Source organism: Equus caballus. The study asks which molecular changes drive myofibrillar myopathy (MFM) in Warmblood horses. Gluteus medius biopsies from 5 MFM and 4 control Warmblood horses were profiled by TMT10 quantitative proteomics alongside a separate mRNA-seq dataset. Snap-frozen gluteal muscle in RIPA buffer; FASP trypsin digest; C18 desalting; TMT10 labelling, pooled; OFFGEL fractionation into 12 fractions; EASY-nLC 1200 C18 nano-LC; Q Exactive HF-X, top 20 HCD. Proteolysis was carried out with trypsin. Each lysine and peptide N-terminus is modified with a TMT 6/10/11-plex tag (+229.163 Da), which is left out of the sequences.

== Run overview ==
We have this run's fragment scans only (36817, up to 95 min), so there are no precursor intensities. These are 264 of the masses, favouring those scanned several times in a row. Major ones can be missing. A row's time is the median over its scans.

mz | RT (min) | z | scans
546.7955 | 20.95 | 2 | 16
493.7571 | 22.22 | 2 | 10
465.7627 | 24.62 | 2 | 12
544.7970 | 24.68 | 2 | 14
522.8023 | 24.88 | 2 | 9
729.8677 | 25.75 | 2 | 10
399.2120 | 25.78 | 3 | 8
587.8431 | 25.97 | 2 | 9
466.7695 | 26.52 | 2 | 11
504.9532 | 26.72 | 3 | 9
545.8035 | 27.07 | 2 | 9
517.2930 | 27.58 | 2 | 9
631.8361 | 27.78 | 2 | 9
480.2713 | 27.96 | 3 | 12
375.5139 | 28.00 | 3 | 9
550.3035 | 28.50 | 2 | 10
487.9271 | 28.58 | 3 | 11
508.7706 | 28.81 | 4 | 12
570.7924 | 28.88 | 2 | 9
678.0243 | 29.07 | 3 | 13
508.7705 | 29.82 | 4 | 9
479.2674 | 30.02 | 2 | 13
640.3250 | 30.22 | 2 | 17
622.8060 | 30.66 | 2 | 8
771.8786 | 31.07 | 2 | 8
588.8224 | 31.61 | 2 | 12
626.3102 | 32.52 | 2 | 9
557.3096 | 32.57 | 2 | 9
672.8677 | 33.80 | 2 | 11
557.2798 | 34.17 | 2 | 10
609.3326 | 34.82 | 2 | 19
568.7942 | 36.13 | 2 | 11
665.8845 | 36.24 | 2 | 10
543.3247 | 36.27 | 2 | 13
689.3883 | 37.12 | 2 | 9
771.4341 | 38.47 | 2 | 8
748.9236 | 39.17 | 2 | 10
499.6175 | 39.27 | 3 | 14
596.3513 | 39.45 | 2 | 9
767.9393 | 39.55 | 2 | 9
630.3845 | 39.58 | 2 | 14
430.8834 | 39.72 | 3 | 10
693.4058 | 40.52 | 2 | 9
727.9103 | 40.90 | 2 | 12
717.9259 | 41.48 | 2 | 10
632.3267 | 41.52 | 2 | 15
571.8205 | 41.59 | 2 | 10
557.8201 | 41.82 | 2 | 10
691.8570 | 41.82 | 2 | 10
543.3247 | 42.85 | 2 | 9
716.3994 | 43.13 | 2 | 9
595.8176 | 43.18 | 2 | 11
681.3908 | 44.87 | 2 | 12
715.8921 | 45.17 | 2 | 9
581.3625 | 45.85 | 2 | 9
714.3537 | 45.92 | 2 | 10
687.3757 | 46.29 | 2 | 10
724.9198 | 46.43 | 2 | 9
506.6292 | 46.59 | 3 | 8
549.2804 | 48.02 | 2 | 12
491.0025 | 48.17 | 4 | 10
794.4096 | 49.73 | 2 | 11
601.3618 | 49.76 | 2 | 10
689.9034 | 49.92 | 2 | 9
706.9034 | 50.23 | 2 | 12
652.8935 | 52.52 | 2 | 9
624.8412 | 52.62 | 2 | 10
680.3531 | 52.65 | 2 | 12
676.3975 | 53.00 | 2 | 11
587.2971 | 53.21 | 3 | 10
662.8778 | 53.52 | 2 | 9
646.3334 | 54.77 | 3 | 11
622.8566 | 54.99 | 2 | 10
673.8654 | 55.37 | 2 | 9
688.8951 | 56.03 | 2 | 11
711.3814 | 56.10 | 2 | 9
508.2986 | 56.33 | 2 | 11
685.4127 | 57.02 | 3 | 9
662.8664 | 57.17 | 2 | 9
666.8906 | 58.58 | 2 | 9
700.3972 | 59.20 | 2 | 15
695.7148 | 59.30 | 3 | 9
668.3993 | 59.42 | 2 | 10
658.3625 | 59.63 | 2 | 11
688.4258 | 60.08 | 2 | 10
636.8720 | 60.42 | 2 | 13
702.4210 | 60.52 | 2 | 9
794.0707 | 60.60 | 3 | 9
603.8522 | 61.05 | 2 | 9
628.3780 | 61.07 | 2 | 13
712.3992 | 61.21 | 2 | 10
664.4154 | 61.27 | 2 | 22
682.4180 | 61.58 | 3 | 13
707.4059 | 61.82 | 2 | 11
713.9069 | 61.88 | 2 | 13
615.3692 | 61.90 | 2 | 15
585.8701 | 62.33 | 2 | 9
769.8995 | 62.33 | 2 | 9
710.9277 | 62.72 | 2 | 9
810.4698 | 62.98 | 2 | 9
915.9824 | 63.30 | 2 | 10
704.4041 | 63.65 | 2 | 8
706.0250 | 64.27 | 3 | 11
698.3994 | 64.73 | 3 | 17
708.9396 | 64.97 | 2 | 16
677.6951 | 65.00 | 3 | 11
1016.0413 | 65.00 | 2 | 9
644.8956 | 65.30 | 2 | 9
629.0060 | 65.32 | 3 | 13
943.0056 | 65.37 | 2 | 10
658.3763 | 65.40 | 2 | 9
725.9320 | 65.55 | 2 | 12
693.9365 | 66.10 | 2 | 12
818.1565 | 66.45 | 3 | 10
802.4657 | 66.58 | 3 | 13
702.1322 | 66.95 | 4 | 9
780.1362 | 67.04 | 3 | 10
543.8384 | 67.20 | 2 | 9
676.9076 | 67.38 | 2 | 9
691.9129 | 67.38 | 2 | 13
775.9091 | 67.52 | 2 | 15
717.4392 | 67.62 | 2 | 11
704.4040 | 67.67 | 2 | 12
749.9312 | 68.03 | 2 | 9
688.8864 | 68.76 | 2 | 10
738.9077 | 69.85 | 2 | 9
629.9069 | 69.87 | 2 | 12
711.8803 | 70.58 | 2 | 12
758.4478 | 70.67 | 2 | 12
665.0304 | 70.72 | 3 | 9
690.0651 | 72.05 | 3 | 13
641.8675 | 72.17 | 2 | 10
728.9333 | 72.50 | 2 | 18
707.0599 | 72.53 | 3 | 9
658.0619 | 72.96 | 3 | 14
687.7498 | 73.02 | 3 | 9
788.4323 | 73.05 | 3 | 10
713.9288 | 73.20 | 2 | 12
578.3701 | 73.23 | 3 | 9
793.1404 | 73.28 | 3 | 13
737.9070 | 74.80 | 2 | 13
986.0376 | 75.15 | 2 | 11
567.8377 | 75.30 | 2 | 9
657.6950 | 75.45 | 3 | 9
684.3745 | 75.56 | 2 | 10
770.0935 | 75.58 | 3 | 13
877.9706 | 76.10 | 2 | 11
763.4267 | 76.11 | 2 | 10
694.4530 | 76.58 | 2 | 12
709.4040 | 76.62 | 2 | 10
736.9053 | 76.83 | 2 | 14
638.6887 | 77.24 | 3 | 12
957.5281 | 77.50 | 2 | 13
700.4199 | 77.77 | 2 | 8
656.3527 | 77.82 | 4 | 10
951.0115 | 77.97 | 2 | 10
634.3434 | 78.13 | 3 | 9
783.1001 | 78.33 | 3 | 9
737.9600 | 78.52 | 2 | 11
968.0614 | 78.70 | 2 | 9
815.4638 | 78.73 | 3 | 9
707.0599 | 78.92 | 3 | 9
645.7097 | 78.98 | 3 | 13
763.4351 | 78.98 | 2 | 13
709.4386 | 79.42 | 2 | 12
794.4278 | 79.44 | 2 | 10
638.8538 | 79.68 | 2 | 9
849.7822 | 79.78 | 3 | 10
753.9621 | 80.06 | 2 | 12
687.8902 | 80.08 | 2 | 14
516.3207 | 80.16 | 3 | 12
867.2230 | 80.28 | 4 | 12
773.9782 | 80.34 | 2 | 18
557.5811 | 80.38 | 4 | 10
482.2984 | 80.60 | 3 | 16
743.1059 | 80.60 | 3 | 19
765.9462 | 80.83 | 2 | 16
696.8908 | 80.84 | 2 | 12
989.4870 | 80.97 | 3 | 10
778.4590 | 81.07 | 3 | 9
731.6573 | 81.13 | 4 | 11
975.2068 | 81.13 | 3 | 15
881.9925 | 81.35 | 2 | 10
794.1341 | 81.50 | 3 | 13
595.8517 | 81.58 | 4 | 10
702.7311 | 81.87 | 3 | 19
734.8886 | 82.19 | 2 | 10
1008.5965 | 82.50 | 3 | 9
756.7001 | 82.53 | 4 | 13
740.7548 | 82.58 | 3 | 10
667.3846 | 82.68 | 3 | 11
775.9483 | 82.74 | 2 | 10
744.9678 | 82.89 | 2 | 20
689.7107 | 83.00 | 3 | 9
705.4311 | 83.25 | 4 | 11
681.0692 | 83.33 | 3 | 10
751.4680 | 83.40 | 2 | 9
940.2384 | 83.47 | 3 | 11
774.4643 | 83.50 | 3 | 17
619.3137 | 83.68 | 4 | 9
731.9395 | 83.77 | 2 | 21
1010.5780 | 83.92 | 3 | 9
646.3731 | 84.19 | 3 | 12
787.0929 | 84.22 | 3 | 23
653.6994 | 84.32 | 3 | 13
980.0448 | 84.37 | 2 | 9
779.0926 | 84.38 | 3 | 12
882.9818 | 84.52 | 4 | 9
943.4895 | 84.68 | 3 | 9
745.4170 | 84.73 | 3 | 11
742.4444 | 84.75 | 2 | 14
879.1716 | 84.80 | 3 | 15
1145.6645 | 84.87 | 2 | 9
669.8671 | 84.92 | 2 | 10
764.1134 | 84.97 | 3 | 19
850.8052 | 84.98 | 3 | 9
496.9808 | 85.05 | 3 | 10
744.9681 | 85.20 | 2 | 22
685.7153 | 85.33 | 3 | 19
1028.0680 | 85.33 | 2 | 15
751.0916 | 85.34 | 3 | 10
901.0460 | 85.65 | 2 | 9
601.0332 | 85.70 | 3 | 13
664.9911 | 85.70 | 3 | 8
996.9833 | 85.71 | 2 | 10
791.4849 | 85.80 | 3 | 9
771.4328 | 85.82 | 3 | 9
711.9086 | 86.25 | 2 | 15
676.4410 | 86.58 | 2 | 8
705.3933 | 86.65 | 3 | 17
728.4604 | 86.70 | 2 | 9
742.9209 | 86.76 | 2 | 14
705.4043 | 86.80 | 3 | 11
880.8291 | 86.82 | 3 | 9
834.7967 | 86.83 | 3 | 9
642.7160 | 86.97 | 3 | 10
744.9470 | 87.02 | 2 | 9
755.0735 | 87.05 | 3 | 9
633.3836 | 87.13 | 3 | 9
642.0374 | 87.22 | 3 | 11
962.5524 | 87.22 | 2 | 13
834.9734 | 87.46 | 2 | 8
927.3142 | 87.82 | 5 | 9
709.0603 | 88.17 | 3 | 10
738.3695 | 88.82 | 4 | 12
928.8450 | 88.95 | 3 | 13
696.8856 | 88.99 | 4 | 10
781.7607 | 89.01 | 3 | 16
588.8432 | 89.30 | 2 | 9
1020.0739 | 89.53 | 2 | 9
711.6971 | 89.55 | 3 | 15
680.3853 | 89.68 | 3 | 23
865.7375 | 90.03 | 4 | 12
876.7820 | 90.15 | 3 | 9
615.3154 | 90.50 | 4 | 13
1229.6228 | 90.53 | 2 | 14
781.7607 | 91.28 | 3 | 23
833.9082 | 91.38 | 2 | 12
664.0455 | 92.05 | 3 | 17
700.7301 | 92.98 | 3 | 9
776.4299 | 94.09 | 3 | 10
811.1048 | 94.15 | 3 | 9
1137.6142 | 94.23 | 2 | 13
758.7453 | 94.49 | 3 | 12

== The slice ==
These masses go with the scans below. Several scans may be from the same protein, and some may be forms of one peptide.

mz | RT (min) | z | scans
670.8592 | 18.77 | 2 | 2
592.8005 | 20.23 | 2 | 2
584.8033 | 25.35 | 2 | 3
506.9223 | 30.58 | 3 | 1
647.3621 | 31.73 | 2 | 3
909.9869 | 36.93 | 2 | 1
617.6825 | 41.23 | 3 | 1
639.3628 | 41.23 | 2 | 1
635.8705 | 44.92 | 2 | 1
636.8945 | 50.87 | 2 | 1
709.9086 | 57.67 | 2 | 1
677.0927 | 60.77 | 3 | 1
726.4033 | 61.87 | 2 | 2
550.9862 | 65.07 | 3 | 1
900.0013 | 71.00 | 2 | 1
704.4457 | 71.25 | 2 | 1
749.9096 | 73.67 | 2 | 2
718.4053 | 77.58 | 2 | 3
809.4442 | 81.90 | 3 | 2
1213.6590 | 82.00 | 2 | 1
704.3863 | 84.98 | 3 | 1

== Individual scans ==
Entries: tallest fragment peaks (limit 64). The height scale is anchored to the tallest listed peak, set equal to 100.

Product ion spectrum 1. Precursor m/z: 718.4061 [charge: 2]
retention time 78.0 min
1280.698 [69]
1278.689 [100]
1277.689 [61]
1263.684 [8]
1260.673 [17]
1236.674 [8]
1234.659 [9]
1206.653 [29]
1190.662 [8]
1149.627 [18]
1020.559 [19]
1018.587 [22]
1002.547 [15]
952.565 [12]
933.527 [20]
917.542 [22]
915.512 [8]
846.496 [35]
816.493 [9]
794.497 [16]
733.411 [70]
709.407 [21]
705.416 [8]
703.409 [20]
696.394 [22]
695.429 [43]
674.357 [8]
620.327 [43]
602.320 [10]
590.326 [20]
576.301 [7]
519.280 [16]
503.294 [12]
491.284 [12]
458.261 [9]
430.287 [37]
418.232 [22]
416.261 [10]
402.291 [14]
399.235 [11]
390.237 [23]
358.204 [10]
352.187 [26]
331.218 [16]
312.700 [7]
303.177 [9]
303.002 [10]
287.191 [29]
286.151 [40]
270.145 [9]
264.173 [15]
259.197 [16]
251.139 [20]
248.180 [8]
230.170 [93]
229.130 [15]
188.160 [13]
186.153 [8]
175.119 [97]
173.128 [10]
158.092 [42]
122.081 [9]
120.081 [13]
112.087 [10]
Call: GMTTLLSSLGAR
Probability: 99%
Next best: none found
From: 2,4-dienoyl-CoA reductase [(3E)-enoyl-CoA-producing], mitochondrial (DECR1, F6YPT0)
Peak labels:
imm. R-NH3: 112.087
y1-NH3+: 158.092
y1+: 175.119
y2-NH3+: 229.130
whole tag: 230.170
a1+: 259.197
y3-NH3+: 286.151
b1+: 287.191
y3+: 303.177
a2+: 390.237
y4-NH3+: 399.235
y4+: 416.261
b2+: 418.232
a3+: 491.284
y5+: 503.294
b3+: 519.280
y6+: 590.326
b4-H2O+: 602.320
b4+: 620.327
y7+: 703.409
a5+: 705.416
prec-H2O++: 709.407
b5+: 733.411
y8+: 816.493
b6+: 846.496
b7-H2O+: 915.512
y9+: 917.542
b7+: 933.527
b8-H2O+: 1002.547
y10+: 1018.587
b8+: 1020.559
y11+: 1149.627
b10+: 1190.662

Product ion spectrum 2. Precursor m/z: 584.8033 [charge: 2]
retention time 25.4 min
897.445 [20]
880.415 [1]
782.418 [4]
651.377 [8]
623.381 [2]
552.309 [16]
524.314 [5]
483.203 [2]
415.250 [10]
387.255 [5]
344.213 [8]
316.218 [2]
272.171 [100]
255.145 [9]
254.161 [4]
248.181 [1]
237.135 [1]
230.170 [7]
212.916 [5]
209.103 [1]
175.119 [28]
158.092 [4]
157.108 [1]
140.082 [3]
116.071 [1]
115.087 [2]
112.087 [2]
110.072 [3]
Call: NAHVMDPR
Probability: 99%
Next best: none found
From: NADH dehydrogenase [ubiquinone] 1 alpha subcomplex subunit 6 (NDUFA6, A0A9L0T724)
Peak labels:
imm. H: 110.072
imm. R-NH3: 112.087
y1-H2O+: 157.108
y1-NH3+: 158.092
y1+: 175.119
int. AH: 209.103
whole tag: 230.170
int. HV: 237.135
y2-H2O+: 254.161
y2-NH3+: 255.145
y2+: 272.171
a1+: 316.218
b1+: 344.213
a2+: 387.255
b2+: 415.250
int. HVMD: 483.203
a3+: 524.314
b3+: 552.309
a4+: 623.381
b4+: 651.377
b5+: 782.418
b6-NH3+: 880.415
b6+: 897.445

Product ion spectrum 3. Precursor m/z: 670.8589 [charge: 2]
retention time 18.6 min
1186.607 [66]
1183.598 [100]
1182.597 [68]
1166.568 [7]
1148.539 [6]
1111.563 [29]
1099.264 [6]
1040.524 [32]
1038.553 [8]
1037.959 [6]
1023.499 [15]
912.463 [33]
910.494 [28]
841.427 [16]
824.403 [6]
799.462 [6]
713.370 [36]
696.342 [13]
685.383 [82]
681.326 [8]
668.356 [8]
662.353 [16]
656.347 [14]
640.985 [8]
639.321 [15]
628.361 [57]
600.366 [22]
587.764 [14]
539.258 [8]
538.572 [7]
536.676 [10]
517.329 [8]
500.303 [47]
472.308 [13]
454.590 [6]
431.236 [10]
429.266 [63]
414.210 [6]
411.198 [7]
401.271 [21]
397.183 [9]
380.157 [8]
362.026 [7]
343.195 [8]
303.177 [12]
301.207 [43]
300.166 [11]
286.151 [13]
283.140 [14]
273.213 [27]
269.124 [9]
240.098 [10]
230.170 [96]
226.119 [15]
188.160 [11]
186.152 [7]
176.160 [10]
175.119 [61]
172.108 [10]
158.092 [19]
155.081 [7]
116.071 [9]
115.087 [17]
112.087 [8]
Call: AQAQGPQQQR
Probability: 99%
Next best: none found
From: Mitochondrial import inner membrane translocase subunit TIM50 (TIMM50, A0A9L0SUN6)
Peak labels:
imm. R-NH3: 112.087
int. GP: 155.081
y1-NH3+: 158.092
y1+: 175.119
int. PQ: 226.119
whole tag: 230.170
a1+: 273.213
int. QGP: 283.140
y2-NH3+: 286.151
b1+: 301.207
y2+: 303.177
a2+: 401.271
int. QGPQ: 411.198
y3-NH3+: 414.210
b2+: 429.266
y3+: 431.236
a3+: 472.308
b3+: 500.303
a4+: 600.366
b4+: 628.361
y5-NH3+: 639.321
y5+: 656.347
prec-NH3++: 662.353
b5-NH3+: 668.356
b5+: 685.383
y6-NH3+: 696.342
y6+: 713.370
y7-NH3+: 824.403
y7+: 841.427
b7+: 910.494
y8+: 912.463
y9-NH3+: 1023.499
b8+: 1038.553
y9+: 1040.524

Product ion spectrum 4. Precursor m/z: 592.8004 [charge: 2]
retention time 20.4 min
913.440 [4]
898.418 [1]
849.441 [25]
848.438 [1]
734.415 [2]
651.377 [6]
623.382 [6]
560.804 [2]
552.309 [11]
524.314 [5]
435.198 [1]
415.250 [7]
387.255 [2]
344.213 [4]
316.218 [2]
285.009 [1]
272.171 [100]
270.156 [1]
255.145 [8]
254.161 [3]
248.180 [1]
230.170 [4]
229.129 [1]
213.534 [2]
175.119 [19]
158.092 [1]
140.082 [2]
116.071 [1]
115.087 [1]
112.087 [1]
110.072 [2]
Relative to scan 2, the neutral mass is about 15.99 Da heavier. Recurring here: scan 2's b1+, b2+, b3+, b4+, y1+ and y2+. Moved by the same mass: that scan's b6+ to 913.440.
Call: NAHVM[+15.9949]DPR
Probability: 99%
Next best: none found
From: NADH dehydrogenase [ubiquinone] 1 alpha subcomplex subunit 6 (NDUFA6, A0A9L0T724)
Peak labels:
imm. H: 110.072
imm. R-NH3: 112.087
y1-NH3+: 158.092
y1+: 175.119
whole tag: 230.170
y2-H2O+: 254.161
y2-NH3+: 255.145
y2+: 272.171
a1+: 316.218
b1+: 344.213
a2+: 387.255
b2+: 415.250
a3+: 524.314
b3+: 552.309
prec-CH4SO++: 560.804
a4+: 623.382
b4+: 651.377
b5-CH4SO+: 734.415
b6-CH4SO+: 849.441
b6+: 913.440

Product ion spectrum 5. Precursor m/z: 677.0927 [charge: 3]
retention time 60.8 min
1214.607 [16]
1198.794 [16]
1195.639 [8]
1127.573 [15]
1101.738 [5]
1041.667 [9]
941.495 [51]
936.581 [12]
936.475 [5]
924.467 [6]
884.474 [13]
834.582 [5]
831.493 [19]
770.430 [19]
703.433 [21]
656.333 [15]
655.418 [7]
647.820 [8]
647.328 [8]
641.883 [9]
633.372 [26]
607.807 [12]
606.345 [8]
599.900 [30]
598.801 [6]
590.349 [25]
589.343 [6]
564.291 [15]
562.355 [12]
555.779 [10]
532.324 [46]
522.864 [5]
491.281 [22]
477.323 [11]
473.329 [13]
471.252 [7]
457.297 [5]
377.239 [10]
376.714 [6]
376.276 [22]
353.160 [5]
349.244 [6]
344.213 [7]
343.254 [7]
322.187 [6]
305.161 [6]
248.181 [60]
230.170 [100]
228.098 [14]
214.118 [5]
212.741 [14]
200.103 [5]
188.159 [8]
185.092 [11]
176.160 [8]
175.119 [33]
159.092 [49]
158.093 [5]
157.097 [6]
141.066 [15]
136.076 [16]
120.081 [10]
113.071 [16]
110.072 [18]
Call: FNVIQPGPIKTK
Probability: 99%
Next best: none found
From: 2,4-dienoyl-CoA reductase [(3E)-enoyl-CoA-producing], mitochondrial (DECR1, F6YPT0)
Peak labels:
imm. F: 120.081
whole tag: 230.170
a1+: 349.244
y1+: 376.276
b1+: 377.239
y2+: 477.323
b2+: 491.281
y5++: 522.864
a3+: 562.355
b3+: 590.349
y7++: 599.900
y8-NH3++: 655.418
b4+: 703.433
b5+: 831.493
y3+: 834.582
y6+: 1101.738
y7+: 1198.794

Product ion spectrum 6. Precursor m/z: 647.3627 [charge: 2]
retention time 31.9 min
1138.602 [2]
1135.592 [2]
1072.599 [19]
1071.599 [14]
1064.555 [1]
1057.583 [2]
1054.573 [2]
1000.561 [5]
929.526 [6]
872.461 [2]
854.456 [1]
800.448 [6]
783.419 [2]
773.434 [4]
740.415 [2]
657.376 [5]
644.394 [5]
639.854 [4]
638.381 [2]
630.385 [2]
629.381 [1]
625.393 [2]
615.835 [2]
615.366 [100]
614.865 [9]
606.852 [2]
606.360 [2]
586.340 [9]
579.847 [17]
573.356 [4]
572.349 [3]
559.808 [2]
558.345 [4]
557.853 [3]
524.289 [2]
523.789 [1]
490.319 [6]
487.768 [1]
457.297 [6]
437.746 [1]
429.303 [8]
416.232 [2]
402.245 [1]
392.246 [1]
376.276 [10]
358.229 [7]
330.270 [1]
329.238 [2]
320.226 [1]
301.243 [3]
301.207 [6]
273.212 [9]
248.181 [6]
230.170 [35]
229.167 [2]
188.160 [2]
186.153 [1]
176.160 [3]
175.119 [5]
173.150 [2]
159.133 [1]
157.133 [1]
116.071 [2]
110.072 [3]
Call: AGVEAM[+15.9949]NK
Probability: 99%
Next best: none found
From: 2,4-dienoyl-CoA reductase [(3E)-enoyl-CoA-producing], mitochondrial (DECR1, F6YPT0)
Peak labels:
whole tag: 230.170
a1+: 273.212
b1+: 301.207
b2+: 358.229
y1+: 376.276
a3+: 429.303
b3+: 457.297
y2+: 490.319
a4+: 558.345
y3-CH4SO+: 573.356
b4+: 586.340
prec-CH4SO++: 615.366
a5+: 629.381
y4-CH4SO+: 644.394
b5+: 657.376
b6-CH4SO+: 740.415
y5-CH4SO+: 773.434
b7-CH4SO+: 854.456
y7-CH4SO+: 929.526

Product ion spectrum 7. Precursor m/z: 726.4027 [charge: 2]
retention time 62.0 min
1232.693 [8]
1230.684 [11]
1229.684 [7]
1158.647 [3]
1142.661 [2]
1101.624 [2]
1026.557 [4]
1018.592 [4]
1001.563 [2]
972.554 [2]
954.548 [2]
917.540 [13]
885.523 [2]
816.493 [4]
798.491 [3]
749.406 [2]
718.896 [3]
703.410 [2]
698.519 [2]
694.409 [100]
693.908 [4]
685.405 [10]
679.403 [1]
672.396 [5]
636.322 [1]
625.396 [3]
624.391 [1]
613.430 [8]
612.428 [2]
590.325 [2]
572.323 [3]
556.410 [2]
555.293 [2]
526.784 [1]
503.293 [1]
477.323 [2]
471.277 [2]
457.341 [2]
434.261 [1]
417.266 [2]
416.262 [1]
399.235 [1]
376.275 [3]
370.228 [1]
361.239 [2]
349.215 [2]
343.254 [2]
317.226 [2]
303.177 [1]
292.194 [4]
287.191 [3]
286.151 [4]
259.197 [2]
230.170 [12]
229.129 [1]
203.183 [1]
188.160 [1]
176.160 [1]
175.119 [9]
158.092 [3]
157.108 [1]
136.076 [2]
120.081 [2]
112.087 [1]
Compared with scan 1, this peptide measures about 15.99 Da heavier. Recurring here: that scan's y3+, y4+, y5+, y6+, y7+, y8+, y9+ and y10+. Moved by the same mass: that scan's b4+ to 636.322, b5+ to 749.406.
Call: GM[+15.9949]TTLLSSLGAR
Probability: 99%
Next best: none found
From: 2,4-dienoyl-CoA reductase [(3E)-enoyl-CoA-producing], mitochondrial (DECR1, F6YPT0)
Peak labels:
imm. R-NH3: 112.087
y1-H2O+: 157.108
y1-NH3+: 158.092
y1+: 175.119
y2-NH3+: 229.129
whole tag: 230.170
a1+: 259.197
y3-NH3+: 286.151
b1+: 287.191
y3+: 303.177
b2-CH4SO+: 370.228
y4-NH3+: 399.235
y4+: 416.262
b3-CH4SO+: 471.277
y5+: 503.293
b4-CH4SO+: 572.323
y6+: 590.325
b4+: 636.322
y7-H2O+: 685.405
prec-CH4SO++: 694.409
y7+: 703.410
b5+: 749.406
b6-CH4SO+: 798.491
y8+: 816.493
b7-CH4SO+: 885.523
y9+: 917.540
b8-CH4SO+: 972.554
y10-NH3+: 1001.563
y10+: 1018.592
y11-CH4SO+: 1101.624
b10-CH4SO+: 1142.661

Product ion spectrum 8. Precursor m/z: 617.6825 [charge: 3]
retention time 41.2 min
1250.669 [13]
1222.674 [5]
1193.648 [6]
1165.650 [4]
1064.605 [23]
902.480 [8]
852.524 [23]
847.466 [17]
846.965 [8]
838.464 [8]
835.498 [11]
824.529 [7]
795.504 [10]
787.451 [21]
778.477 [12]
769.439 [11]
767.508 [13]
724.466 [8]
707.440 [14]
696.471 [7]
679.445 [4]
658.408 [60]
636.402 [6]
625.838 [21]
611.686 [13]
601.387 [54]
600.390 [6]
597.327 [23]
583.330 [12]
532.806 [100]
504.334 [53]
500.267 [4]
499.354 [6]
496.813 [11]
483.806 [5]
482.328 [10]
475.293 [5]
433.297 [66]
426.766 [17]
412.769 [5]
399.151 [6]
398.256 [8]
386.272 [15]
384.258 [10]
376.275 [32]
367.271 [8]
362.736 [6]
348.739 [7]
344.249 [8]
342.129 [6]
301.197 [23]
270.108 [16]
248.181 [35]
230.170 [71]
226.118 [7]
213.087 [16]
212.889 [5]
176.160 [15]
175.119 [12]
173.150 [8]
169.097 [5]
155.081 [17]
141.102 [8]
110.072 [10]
Call: RLPGAAGPDEGPAGK
Probability: 99%
Next best: none found
From: Thymocyte nuclear protein 1 (THYN1, A0A5F5PLE5)
Peak labels:
int. PA-CO: 141.102
int. PG: 155.081
int. PA: 169.097
int. PD: 213.087
int. PGA: 226.118
whole tag: 230.170
int. GPD: 270.108
y4++: 301.197
int. PDE: 342.129
b5++: 362.736
y1+: 376.275
b1+: 386.272
b6++: 398.256
int. GPDE: 399.151
b7++: 426.766
y2+: 433.297
b8++: 475.293
b2-NH3+: 482.328
b2+: 499.354
y8++: 500.267
y3+: 504.334
b9++: 532.806
b10++: 597.327
y4+: 601.387
prec-H2O+++: 611.686
b11++: 625.838
b4-NH3+: 636.402
y5+: 658.408
a5+: 696.471
b5-NH3+: 707.440
b5+: 724.466
a6+: 767.508
y6-H2O+: 769.439
b6-NH3+: 778.477
y6+: 787.451
b6+: 795.504
a7+: 824.529
b7-NH3+: 835.498
b7+: 852.524
y7+: 902.480
b9+: 1064.605
a10+: 1165.650
b10+: 1193.648
a11+: 1222.674
b11+: 1250.669

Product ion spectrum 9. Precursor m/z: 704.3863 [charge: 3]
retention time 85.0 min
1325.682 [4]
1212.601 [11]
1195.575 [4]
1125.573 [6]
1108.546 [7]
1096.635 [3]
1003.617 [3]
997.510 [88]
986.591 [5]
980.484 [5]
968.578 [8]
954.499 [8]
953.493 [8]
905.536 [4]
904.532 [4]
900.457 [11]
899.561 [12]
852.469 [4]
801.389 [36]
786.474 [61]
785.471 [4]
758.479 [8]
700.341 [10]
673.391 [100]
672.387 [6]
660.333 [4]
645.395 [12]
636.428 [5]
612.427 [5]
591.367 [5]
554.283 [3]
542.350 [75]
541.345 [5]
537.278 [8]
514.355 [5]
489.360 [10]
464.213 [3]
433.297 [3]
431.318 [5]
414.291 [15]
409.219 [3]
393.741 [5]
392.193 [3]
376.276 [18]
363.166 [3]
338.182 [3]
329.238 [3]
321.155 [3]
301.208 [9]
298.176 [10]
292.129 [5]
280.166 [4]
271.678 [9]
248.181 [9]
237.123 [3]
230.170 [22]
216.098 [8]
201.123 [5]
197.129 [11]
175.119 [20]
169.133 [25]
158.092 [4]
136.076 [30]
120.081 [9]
Call: ALQMLLSQPVTYQAYR
Probability: 99%
Next best: none found
From: BCL2 like 13 (BCL2L13, F6QLG3)
Peak labels:
imm. Y: 136.076
y1-NH3+: 158.092
int. PV-CO: 169.133
y1+: 175.119
int. PV: 197.129
int. LS: 201.123
int. SQ: 216.098
whole tag: 230.170
int. PVT-H2O: 280.166
int. YQ: 292.129
int. PVT: 298.176
b1+: 301.208
y2-NH3+: 321.155
y2+: 338.182
int. YQA: 363.166
y3-NH3+: 392.193
y3+: 409.219
b2+: 414.291
int. TYQA: 464.213
a3+: 514.355
y4+: 537.278
b3+: 542.350
y9-H2O++: 554.283
a4+: 645.395
int. PVTYQA: 660.333
b4+: 673.391
y5+: 700.341
a5+: 758.479
b5+: 786.474
y6+: 801.389
b6+: 899.561
y7+: 900.457
b7-H2O+: 968.578
y8-NH3+: 980.484
b7+: 986.591
y8+: 997.510
b8-H2O+: 1096.635
y9-NH3+: 1108.546
y9+: 1125.573
y10-NH3+: 1195.575
y10+: 1212.601
y11+: 1325.682

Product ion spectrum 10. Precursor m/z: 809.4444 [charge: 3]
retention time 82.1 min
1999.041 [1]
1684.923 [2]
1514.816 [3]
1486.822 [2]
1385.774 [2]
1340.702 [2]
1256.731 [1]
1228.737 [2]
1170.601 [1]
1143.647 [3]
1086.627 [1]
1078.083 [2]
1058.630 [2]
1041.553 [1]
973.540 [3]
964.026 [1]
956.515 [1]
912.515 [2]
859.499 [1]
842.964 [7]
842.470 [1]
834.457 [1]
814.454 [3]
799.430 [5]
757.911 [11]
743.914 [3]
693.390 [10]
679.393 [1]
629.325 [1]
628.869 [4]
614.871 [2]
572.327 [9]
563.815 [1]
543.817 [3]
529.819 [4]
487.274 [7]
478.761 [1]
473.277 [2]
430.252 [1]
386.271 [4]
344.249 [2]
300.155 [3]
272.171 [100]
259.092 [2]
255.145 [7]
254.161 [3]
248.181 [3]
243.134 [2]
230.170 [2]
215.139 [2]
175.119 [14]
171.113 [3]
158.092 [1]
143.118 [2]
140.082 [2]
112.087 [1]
Call: RPFTQNLGLEELGIELDPR
Probability: 99%
Next best: none found
From: Dihydrolipoyl dehydrogenase (DLD, F6U3F1)
Peak labels:
imm. R-NH3: 112.087
int. LG-CO: 143.118
y1-NH3+: 158.092
int. LG: 171.113
y1+: 175.119
int. LE-CO: 215.139
whole tag: 230.170
int. LE: 243.134
y2-H2O+: 254.161
y2-NH3+: 255.145
int. EE: 259.092
y2+: 272.171
int. GLE: 300.155
b1+: 386.271
b5++: 430.252
b6-NH3++: 478.761
b6++: 487.274
b7++: 543.817
b8-NH3++: 563.815
b8++: 572.327
b9++: 628.869
y5+: 629.325
b10++: 693.390
b11++: 757.911
y7+: 799.430
b12++: 814.454
b13-NH3++: 834.457
b5-NH3+: 842.470
b13++: 842.964
b5+: 859.499
y8+: 912.515
b6-NH3+: 956.515
b15++: 964.026
b6+: 973.540
y9+: 1041.553
a7+: 1058.630
b17++: 1078.083
b7+: 1086.627
b8+: 1143.647
y10+: 1170.601
a9+: 1228.737
b9+: 1256.731
y12+: 1340.702
b10+: 1385.774
a11+: 1486.822
b11+: 1514.816
b13+: 1684.923

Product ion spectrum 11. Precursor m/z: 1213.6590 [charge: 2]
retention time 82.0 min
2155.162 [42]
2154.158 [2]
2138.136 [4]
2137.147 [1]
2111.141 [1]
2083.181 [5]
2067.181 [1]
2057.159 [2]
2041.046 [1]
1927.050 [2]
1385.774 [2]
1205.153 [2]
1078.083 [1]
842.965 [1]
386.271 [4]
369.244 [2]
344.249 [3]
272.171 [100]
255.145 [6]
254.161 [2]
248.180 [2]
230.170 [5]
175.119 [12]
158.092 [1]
The same neutral mass as scan 10, at another charge and at about the same time. The peaks in common include that scan's b1+, b10+, b13++, b17++, y1+ and y2+.
Call: RPFTQNLGLEELGIELDPR
Probability: 90%
Next best: none found
From: Dihydrolipoyl dehydrogenase (DLD, F6U3F1)
Peak labels:
y1-NH3+: 158.092
y1+: 175.119
whole tag: 230.170
y2-H2O+: 254.161
y2-NH3+: 255.145
y2+: 272.171
b1+: 386.271
b13++: 842.965
b17++: 1078.083
prec-NH3++: 1205.153
b10+: 1385.774
b15+: 1927.050
y18+: 2041.046
b17-H2O+: 2137.147
b17-NH3+: 2138.136
b17+: 2155.162

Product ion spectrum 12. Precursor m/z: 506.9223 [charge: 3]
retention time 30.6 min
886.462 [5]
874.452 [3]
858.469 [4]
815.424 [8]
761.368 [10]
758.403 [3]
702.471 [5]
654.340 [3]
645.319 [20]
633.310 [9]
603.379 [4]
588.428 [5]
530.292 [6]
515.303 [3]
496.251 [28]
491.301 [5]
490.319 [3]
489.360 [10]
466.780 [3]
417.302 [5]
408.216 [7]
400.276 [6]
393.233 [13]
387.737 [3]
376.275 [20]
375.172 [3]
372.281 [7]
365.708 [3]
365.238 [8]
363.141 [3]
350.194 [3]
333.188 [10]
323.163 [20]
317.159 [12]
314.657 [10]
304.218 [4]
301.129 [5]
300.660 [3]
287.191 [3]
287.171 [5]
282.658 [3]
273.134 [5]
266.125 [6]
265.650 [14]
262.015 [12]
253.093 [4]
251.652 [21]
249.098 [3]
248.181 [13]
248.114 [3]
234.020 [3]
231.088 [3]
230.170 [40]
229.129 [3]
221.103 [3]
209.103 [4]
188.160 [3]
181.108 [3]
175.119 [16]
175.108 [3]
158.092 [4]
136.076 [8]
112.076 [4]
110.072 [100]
Call: YHDLGAHYSAR
Probability: 99%
Next best: none found
From: NADH dehydrogenase [ubiquinone] 1 beta subcomplex subunit 10 (NDUFB10, F6W720)
Peak labels:
imm. H: 110.072
imm. Y: 136.076
y1-NH3+: 158.092
y1+: 175.119
int. AH-CO: 181.108
int. AH: 209.103
y2-NH3+: 229.129
whole tag: 230.170
int. HD: 253.093
b2++: 265.650
int. GAH: 266.125
int. HY-CO: 273.134
int. HY: 301.129
y5++: 317.159
b3++: 323.163
y3+: 333.188
a1+: 365.238
b1+: 393.233
b5++: 408.216
y4+: 496.251
b2+: 530.292
y5+: 633.310
b3+: 645.319
b4+: 758.403
y7+: 761.368
b5+: 815.424
a6+: 858.469
y8+: 874.452
b6+: 886.462

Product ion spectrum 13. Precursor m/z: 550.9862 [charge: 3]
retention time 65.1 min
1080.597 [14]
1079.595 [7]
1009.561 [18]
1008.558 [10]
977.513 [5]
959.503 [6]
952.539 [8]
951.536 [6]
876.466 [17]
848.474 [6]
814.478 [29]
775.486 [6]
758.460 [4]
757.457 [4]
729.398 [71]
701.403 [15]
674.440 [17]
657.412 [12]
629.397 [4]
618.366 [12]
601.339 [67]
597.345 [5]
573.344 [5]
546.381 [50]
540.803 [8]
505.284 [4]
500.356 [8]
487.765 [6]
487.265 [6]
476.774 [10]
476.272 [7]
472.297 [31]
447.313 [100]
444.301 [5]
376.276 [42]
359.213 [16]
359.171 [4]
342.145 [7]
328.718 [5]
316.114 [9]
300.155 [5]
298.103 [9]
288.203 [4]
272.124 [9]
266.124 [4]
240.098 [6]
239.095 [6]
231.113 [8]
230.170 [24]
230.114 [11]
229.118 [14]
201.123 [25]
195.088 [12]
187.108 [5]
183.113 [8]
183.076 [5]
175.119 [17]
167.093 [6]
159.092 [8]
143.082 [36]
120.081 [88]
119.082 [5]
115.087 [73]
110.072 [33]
Call: ELEQFTQVAK
Probability: 99%
Next best: none found
From: NADH dehydrogenase [ubiquinone] 1 beta subcomplex subunit 10 (NDUFB10, F6W720)
Peak labels:
imm. F: 120.081
int. TQ: 230.114
whole tag: 230.170
b1+: 359.213
y1+: 376.276
a2+: 444.301
y2+: 447.313
b2+: 472.297
y3+: 546.381
a3+: 573.344
b3+: 601.339
y4-NH3+: 657.412
y4+: 674.440
a4+: 701.403
b4+: 729.398
y5-NH3+: 758.460
y5+: 775.486
a5+: 848.474
b5+: 876.466
b6-H2O+: 959.503
b6+: 977.513

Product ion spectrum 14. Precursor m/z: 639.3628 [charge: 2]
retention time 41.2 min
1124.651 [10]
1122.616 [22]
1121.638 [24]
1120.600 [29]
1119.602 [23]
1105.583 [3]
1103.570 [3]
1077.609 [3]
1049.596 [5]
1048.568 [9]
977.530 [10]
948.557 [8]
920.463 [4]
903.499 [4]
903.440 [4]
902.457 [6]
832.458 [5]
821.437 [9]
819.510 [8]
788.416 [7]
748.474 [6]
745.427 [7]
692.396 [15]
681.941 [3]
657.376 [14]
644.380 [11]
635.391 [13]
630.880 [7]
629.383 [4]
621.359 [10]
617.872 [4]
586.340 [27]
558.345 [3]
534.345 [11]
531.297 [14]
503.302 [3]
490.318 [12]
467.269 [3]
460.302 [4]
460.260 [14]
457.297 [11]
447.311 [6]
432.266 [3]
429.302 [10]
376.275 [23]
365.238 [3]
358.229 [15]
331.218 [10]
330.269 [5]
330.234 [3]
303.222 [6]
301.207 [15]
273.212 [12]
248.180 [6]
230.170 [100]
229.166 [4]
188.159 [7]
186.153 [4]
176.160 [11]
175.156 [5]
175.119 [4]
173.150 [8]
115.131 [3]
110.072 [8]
Against scan 6, the neutral mass is about 16.00 Da lighter. Recurring here: scan 6's b1+, b2+, b3+, b4+, b5+, y1+ and y2+.
Call: AGVEAMNK
Probability: 99%
Next best: none found
From: 2,4-dienoyl-CoA reductase [(3E)-enoyl-CoA-producing], mitochondrial (DECR1, F6YPT0)
Peak labels:
whole tag: 230.170
a1+: 273.212
b1+: 301.207
a2+: 330.234
b2+: 358.229
y1+: 376.275
a3+: 429.302
b3+: 457.297
y2+: 490.318
a4+: 558.345
b4+: 586.340
y3+: 621.359
a5+: 629.383
b5+: 657.376
y4+: 692.396
b6+: 788.416
y5+: 821.437
b7+: 902.457
y7+: 977.530
Probable second peptide in the scan: TEALTSAK, charge 2, m/z 639.88; its peaks: y2+ 447.311, b2+ 460.260, b3+ 531.297, y3+ 534.345, y4+ 635.391, b4+ 644.380, b5+ 745.427, y5+ 748.474, y6+ 819.510, b6+ 832.458, b7+ 903.499, y7+ 948.557

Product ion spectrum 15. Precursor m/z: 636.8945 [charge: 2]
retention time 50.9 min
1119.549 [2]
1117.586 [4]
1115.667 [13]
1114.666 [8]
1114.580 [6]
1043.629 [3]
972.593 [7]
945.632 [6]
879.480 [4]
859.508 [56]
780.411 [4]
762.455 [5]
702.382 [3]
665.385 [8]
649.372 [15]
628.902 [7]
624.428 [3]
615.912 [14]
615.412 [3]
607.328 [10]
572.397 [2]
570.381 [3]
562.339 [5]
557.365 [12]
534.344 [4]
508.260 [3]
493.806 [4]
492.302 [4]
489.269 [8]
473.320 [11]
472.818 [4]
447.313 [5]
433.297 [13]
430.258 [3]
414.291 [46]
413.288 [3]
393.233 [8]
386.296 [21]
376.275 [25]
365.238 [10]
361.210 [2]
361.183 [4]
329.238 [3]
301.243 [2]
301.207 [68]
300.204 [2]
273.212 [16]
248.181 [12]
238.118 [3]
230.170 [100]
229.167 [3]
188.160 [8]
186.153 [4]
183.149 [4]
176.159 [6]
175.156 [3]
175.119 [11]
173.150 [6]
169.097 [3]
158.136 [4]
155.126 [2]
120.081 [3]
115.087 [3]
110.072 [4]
Call: AIPLSEGK
Probability: 99%
Next best: none found
From: BCL2 like 13 (BCL2L13, F6QLG3)
Peak labels:
whole tag: 230.170
a1+: 273.212
b1+: 301.207
y1+: 376.275
a2+: 386.296
b2+: 414.291
y6++: 430.258
y2+: 433.297
y3+: 562.339
b4+: 624.428
y4+: 649.372
y5+: 762.455
y6+: 859.508
y7+: 972.593

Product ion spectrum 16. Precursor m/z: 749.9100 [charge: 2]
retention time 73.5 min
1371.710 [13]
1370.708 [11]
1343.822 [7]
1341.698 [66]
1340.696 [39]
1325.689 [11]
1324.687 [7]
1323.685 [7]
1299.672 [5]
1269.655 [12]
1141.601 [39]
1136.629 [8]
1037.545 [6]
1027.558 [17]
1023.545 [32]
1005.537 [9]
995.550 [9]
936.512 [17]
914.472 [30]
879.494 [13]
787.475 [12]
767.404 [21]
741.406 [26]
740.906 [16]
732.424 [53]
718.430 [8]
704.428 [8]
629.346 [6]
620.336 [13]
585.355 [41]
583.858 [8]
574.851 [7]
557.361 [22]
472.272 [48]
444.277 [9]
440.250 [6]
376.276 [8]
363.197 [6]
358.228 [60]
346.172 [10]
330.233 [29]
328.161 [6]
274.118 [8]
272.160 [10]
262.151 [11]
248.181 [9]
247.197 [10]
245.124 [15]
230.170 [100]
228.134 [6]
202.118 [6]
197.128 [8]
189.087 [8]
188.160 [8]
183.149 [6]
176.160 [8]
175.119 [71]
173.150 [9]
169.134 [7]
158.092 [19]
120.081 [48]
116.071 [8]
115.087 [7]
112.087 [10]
Call: QNLFFGSLTSR
Probability: 99%
Next best: none found
From: Mitochondrial import inner membrane translocase subunit TIM50 (TIMM50, A0A9L0SUN6)
Peak labels:
imm. R-NH3: 112.087
imm. F: 120.081
y1-NH3+: 158.092
y1+: 175.119
int. TS: 189.087
int. NL: 228.134
whole tag: 230.170
y2-NH3+: 245.124
y2+: 262.151
a1+: 330.233
y3-NH3+: 346.172
b1+: 358.228
y3+: 363.197
a2+: 444.277
b2+: 472.272
a3+: 557.361
b3+: 585.355
y6+: 620.336
a4+: 704.428
b4+: 732.424
prec-H2O++: 740.906
prec-NH3++: 741.406
y7+: 767.404
b5+: 879.494
y8+: 914.472
b6+: 936.512
a7+: 995.550
b7-H2O+: 1005.537
b7+: 1023.545
y9+: 1027.558
b8+: 1136.629
y10+: 1141.601

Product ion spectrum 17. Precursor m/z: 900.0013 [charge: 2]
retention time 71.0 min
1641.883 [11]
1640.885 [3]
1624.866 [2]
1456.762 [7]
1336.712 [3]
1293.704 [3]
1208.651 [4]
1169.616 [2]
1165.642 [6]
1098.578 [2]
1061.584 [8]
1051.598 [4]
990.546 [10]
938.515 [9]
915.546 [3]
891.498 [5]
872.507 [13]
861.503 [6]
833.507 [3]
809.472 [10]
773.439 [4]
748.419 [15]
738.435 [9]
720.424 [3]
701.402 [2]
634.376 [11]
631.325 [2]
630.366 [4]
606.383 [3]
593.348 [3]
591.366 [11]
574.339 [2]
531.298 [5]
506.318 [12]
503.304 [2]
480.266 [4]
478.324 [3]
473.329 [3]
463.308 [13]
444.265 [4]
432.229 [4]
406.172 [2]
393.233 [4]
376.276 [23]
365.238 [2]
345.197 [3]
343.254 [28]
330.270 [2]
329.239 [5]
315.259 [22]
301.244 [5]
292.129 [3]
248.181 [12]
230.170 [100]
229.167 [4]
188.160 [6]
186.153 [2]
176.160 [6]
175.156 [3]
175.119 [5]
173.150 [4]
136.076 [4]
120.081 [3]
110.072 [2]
Call: IYQNIEAFQSK
Probability: 99%
Next best: none found
From: 2,4-dienoyl-CoA reductase [(3E)-enoyl-CoA-producing], mitochondrial (DECR1, F6YPT0)
Peak labels:
imm. F: 120.081
imm. Y: 136.076
whole tag: 230.170
int. YQ: 292.129
a1+: 315.259
b1+: 343.254
y1+: 376.276
int. YQN: 406.172
y2+: 463.308
a2+: 478.324
b2+: 506.318
y3-NH3+: 574.339
y3+: 591.366
a3+: 606.383
b3+: 634.376
y4-H2O+: 720.424
y4+: 738.435
b4+: 748.419
y5+: 809.472
a5+: 833.507
b5+: 861.503
prec-NH3++: 891.498
y6+: 938.515
b6+: 990.546
y7+: 1051.598
b7+: 1061.584
y8+: 1165.642
b8+: 1208.651
y9+: 1293.704
b9+: 1336.712
y10+: 1456.762

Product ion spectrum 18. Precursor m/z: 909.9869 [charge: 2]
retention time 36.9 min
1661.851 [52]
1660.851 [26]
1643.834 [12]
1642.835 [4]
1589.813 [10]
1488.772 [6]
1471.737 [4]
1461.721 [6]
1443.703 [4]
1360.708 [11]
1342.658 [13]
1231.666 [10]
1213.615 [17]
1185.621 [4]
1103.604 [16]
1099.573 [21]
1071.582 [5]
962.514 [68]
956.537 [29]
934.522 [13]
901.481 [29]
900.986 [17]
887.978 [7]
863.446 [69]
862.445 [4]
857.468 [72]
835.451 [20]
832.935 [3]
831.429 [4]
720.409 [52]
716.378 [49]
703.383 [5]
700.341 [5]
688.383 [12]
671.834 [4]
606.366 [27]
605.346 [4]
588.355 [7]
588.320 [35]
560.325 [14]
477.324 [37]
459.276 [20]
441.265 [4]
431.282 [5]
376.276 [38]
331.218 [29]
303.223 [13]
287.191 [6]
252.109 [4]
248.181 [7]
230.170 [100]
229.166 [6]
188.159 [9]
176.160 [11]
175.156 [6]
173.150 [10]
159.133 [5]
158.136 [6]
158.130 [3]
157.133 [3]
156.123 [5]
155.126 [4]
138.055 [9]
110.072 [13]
Call: TQEQFVHNETK
Probability: 99%
Next best: none found
From: Dynamin-like GTPase OPA1, mitochondrial (OPA1, A0A9L0REY0)
Peak labels:
imm. H: 110.072
whole tag: 230.170
int. HN: 252.109
a1+: 303.223
b1+: 331.218
y1+: 376.276
a2+: 431.282
b2-H2O+: 441.265
b2+: 459.276
y2+: 477.324
a3+: 560.325
b3+: 588.320
y3-H2O+: 588.355
y3+: 606.366
b9++: 671.834
a4+: 688.383
y4-NH3+: 703.383
b4+: 716.378
y4+: 720.409
a5+: 835.451
y5+: 857.468
b5+: 863.446
prec-H2O++: 900.986
prec-NH3++: 901.481
a6+: 934.522
y6+: 956.537
b6+: 962.514
a7+: 1071.582
b7+: 1099.573
y7+: 1103.604
a8+: 1185.621
b8+: 1213.615
y8+: 1231.666
b9+: 1342.658
y9+: 1360.708
b10+: 1443.703
y10-NH3+: 1471.737
y10+: 1488.772

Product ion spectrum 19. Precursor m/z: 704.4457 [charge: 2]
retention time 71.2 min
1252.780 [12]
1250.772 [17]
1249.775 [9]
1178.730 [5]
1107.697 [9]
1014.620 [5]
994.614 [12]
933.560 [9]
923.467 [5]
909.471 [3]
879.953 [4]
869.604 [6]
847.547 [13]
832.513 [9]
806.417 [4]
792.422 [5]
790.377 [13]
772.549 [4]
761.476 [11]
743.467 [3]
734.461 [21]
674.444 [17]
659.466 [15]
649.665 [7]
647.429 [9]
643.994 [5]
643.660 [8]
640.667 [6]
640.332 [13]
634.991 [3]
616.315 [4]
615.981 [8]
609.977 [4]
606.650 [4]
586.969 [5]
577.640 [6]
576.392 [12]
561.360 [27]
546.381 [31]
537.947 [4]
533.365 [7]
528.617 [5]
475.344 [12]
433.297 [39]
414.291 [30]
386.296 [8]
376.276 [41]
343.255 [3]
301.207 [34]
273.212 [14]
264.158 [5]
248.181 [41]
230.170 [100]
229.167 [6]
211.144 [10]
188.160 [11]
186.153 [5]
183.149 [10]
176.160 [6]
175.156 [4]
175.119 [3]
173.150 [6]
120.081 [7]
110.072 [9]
Call: ALFLSATVK
Probability: 99%
Next best: none found
From: L-2-hydroxyglutarate dehydrogenase, mitochondrial (L2HGDH, A0A9L0R891)
Peak labels:
imm. F: 120.081
whole tag: 230.170
a1+: 273.212
b1+: 301.207
y1+: 376.276
a2+: 386.296
b2+: 414.291
y2+: 475.344
a3+: 533.365
b3+: 561.360
y3+: 576.392
y4+: 647.429
b4+: 674.444
y5+: 734.461
b5-H2O+: 743.467
b5+: 761.476
b6+: 832.513
y6+: 847.547
b7+: 933.560
y7+: 994.614
b8-H2O+: 1014.620
y8+: 1107.697

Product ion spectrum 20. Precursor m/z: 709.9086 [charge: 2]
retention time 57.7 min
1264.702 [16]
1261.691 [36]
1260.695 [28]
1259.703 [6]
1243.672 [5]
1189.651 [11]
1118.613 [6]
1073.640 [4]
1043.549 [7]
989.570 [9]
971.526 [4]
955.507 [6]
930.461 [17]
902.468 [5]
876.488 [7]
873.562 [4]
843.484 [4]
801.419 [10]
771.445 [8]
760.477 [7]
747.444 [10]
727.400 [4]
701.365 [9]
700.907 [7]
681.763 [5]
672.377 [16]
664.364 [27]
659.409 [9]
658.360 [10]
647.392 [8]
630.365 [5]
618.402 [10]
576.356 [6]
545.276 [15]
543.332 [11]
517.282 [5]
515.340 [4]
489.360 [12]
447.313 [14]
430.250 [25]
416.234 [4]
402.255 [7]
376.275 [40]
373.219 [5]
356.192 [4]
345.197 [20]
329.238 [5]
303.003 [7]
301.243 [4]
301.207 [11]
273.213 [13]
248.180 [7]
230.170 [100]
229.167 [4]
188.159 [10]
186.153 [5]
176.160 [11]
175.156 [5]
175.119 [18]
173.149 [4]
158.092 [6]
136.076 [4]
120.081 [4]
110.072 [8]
Call: AEIEEELK
Probability: 98%
Next best: none found
From: BCL2 like 13 (BCL2L13, F6QLG3)
Peak labels:
whole tag: 230.170
a1+: 273.213
b1+: 301.207
y1+: 376.275
a2+: 402.255
b2+: 430.250
y2+: 489.360
a3+: 515.340
b3+: 543.332
y3+: 618.402
b4+: 672.377
prec-H2O++: 700.907
y4+: 747.444
b5+: 801.419
y5+: 876.488
a6+: 902.468
b6+: 930.461
y6+: 989.570
b7+: 1043.549
y7+: 1118.613
Probable second peptide in the scan: DAELIAEAK, charge 2, m/z 709.42; its peaks: b2+ 416.234, y2+ 447.313, b3+ 545.276, y3+ 576.356, y4+ 647.392, b4+ 658.360, y5+ 760.477, b5+ 771.445, y6+ 873.562, b7+ 971.526, y8+ 1073.640

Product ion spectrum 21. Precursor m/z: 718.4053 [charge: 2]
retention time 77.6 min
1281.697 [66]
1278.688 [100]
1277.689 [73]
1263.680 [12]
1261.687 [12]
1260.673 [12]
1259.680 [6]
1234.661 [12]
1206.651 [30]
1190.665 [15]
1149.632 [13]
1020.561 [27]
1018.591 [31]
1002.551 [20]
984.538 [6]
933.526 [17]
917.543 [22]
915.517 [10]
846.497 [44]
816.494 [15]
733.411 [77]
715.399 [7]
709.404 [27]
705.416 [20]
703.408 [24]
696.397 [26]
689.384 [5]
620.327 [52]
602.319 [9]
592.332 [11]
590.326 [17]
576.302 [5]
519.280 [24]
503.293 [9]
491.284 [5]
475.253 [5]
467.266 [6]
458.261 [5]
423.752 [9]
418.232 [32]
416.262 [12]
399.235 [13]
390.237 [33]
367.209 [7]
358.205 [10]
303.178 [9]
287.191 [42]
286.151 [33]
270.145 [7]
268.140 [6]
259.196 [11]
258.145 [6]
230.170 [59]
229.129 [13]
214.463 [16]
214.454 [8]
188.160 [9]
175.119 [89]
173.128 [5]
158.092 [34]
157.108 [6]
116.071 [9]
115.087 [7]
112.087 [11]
Same precursor as scan 1 and at about the same time. The peaks in common include that scan's y4+, y5+, y6+, y7+, y8+, y9+, y10+ and y11+.
Call: GMTTLLSSLGAR
Probability: 99%
Next best: none found
From: 2,4-dienoyl-CoA reductase [(3E)-enoyl-CoA-producing], mitochondrial (DECR1, F6YPT0)
Peak labels:
imm. R-NH3: 112.087
y1-H2O+: 157.108
y1-NH3+: 158.092
y1+: 175.119
y2-NH3+: 229.129
whole tag: 230.170
int. SLG: 258.145
a1+: 259.196
y3-NH3+: 286.151
b1+: 287.191
y3+: 303.178
a2+: 390.237
y4-NH3+: 399.235
y4+: 416.262
b2+: 418.232
a3+: 491.284
y5+: 503.293
b3+: 519.280
y6+: 590.326
a4+: 592.332
b4-H2O+: 602.319
b4+: 620.327
y7+: 703.408
a5+: 705.416
prec-H2O++: 709.404
b5-H2O+: 715.399
b5+: 733.411
y8+: 816.494
b6+: 846.497
b7-H2O+: 915.517
y9+: 917.543
b7+: 933.526
b8-H2O+: 1002.551
y10+: 1018.591
b8+: 1020.561
y11+: 1149.632
b10+: 1190.665

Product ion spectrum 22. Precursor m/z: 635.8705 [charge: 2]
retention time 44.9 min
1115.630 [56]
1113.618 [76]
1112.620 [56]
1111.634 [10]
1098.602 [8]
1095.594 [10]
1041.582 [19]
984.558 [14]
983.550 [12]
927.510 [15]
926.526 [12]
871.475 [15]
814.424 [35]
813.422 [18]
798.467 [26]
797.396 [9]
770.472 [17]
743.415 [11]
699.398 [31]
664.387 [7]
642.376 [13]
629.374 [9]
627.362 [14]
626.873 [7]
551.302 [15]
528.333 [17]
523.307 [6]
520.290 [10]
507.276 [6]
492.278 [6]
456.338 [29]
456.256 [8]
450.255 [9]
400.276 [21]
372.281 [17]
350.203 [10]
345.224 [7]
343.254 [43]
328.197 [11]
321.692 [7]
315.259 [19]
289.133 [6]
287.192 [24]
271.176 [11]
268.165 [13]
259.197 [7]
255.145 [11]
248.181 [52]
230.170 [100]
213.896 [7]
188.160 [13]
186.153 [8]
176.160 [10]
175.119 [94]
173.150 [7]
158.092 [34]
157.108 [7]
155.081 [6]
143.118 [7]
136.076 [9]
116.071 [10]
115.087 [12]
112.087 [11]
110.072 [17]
Call: GLQNGVQGLR
Probability: 99%
Next best: none found
From: L-2-hydroxyglutarate dehydrogenase, mitochondrial (L2HGDH, A0A9L0R891)
Peak labels:
imm. R-NH3: 112.087
y1-H2O+: 157.108
y1-NH3+: 158.092
y1+: 175.119
whole tag: 230.170
a1+: 259.197
y2-NH3+: 271.176
b1+: 287.192
y3-NH3+: 328.197
y3+: 345.224
a2+: 372.281
b2+: 400.276
y4-NH3+: 456.256
b3+: 528.333
prec-H2O++: 626.873
prec-NH3++: 627.362
y6+: 629.374
b4+: 642.376
b5+: 699.398
y7+: 743.415
a6+: 770.472
b6+: 798.467
y8+: 871.475
b7+: 926.526
b8+: 983.550
y9+: 984.558

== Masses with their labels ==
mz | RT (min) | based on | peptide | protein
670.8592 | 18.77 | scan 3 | AQAQGPQQQR | TIMM50
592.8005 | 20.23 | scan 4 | NAHVM[+15.9949]DPR | NDUFA6
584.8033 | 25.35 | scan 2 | NAHVMDPR | NDUFA6
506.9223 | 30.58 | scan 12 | YHDLGAHYSAR | NDUFB10
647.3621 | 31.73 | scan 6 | AGVEAM[+15.9949]NK | DECR1
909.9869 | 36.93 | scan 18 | TQEQFVHNETK | OPA1
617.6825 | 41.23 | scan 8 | RLPGAAGPDEGPAGK | THYN1
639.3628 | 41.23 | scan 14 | AGVEAMNK | DECR1
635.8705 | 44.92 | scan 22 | GLQNGVQGLR | L2HGDH
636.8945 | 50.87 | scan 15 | AIPLSEGK | BCL2L13
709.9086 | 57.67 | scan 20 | AEIEEELK | BCL2L13
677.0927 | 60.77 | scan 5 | FNVIQPGPIKTK | DECR1
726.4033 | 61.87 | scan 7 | GM[+15.9949]TTLLSSLGAR | DECR1
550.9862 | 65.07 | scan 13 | ELEQFTQVAK | NDUFB10
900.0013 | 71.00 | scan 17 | IYQNIEAFQSK | DECR1
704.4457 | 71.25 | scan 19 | ALFLSATVK | L2HGDH
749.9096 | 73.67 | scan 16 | QNLFFGSLTSR | TIMM50
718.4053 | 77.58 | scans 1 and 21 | GMTTLLSSLGAR | DECR1
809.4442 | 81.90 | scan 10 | RPFTQNLGLEELGIELDPR | DLD
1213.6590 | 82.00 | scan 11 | RPFTQNLGLEELGIELDPR | DLD
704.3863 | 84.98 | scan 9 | ALQMLLSQPVTYQAYR | BCL2L13

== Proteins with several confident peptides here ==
- Scans 1, 5, 6, 7, 14, 17 and 21: 4 peptides of 2,4-dienoyl-CoA reductase [(3E)-enoyl-CoA-producing], mitochondrial (DECR1, F6YPT0). These scans cover residues 28-38, 70-81, 211-218 and 231-242 of its 331 residues.
- Scans 3 and 16: 2 peptides of Mitochondrial import inner membrane translocase subunit TIM50 (TIMM50, A0A9L0SUN6). These scans cover residues 48-57 and 382-392 of its 400 residues.
- Scans 9, 15 and 20: 3 peptides of BCL2 like 13 (BCL2L13, F6QLG3). These scans cover residues 61-68, 122-137 and 434-441 of its 468 residues.
- Scans 12 and 13: 2 peptides of NADH dehydrogenase [ubiquinone] 1 beta subcomplex subunit 10 (NDUFB10, F6W720). These scans cover residues 122-131 and 137-147 of its 170 residues.
- Scans 19 and 22: 2 peptides of L-2-hydroxyglutarate dehydrogenase, mitochondrial (L2HGDH, A0A9L0R891). These scans cover residues 351-360 and 570-578 of its 658 residues.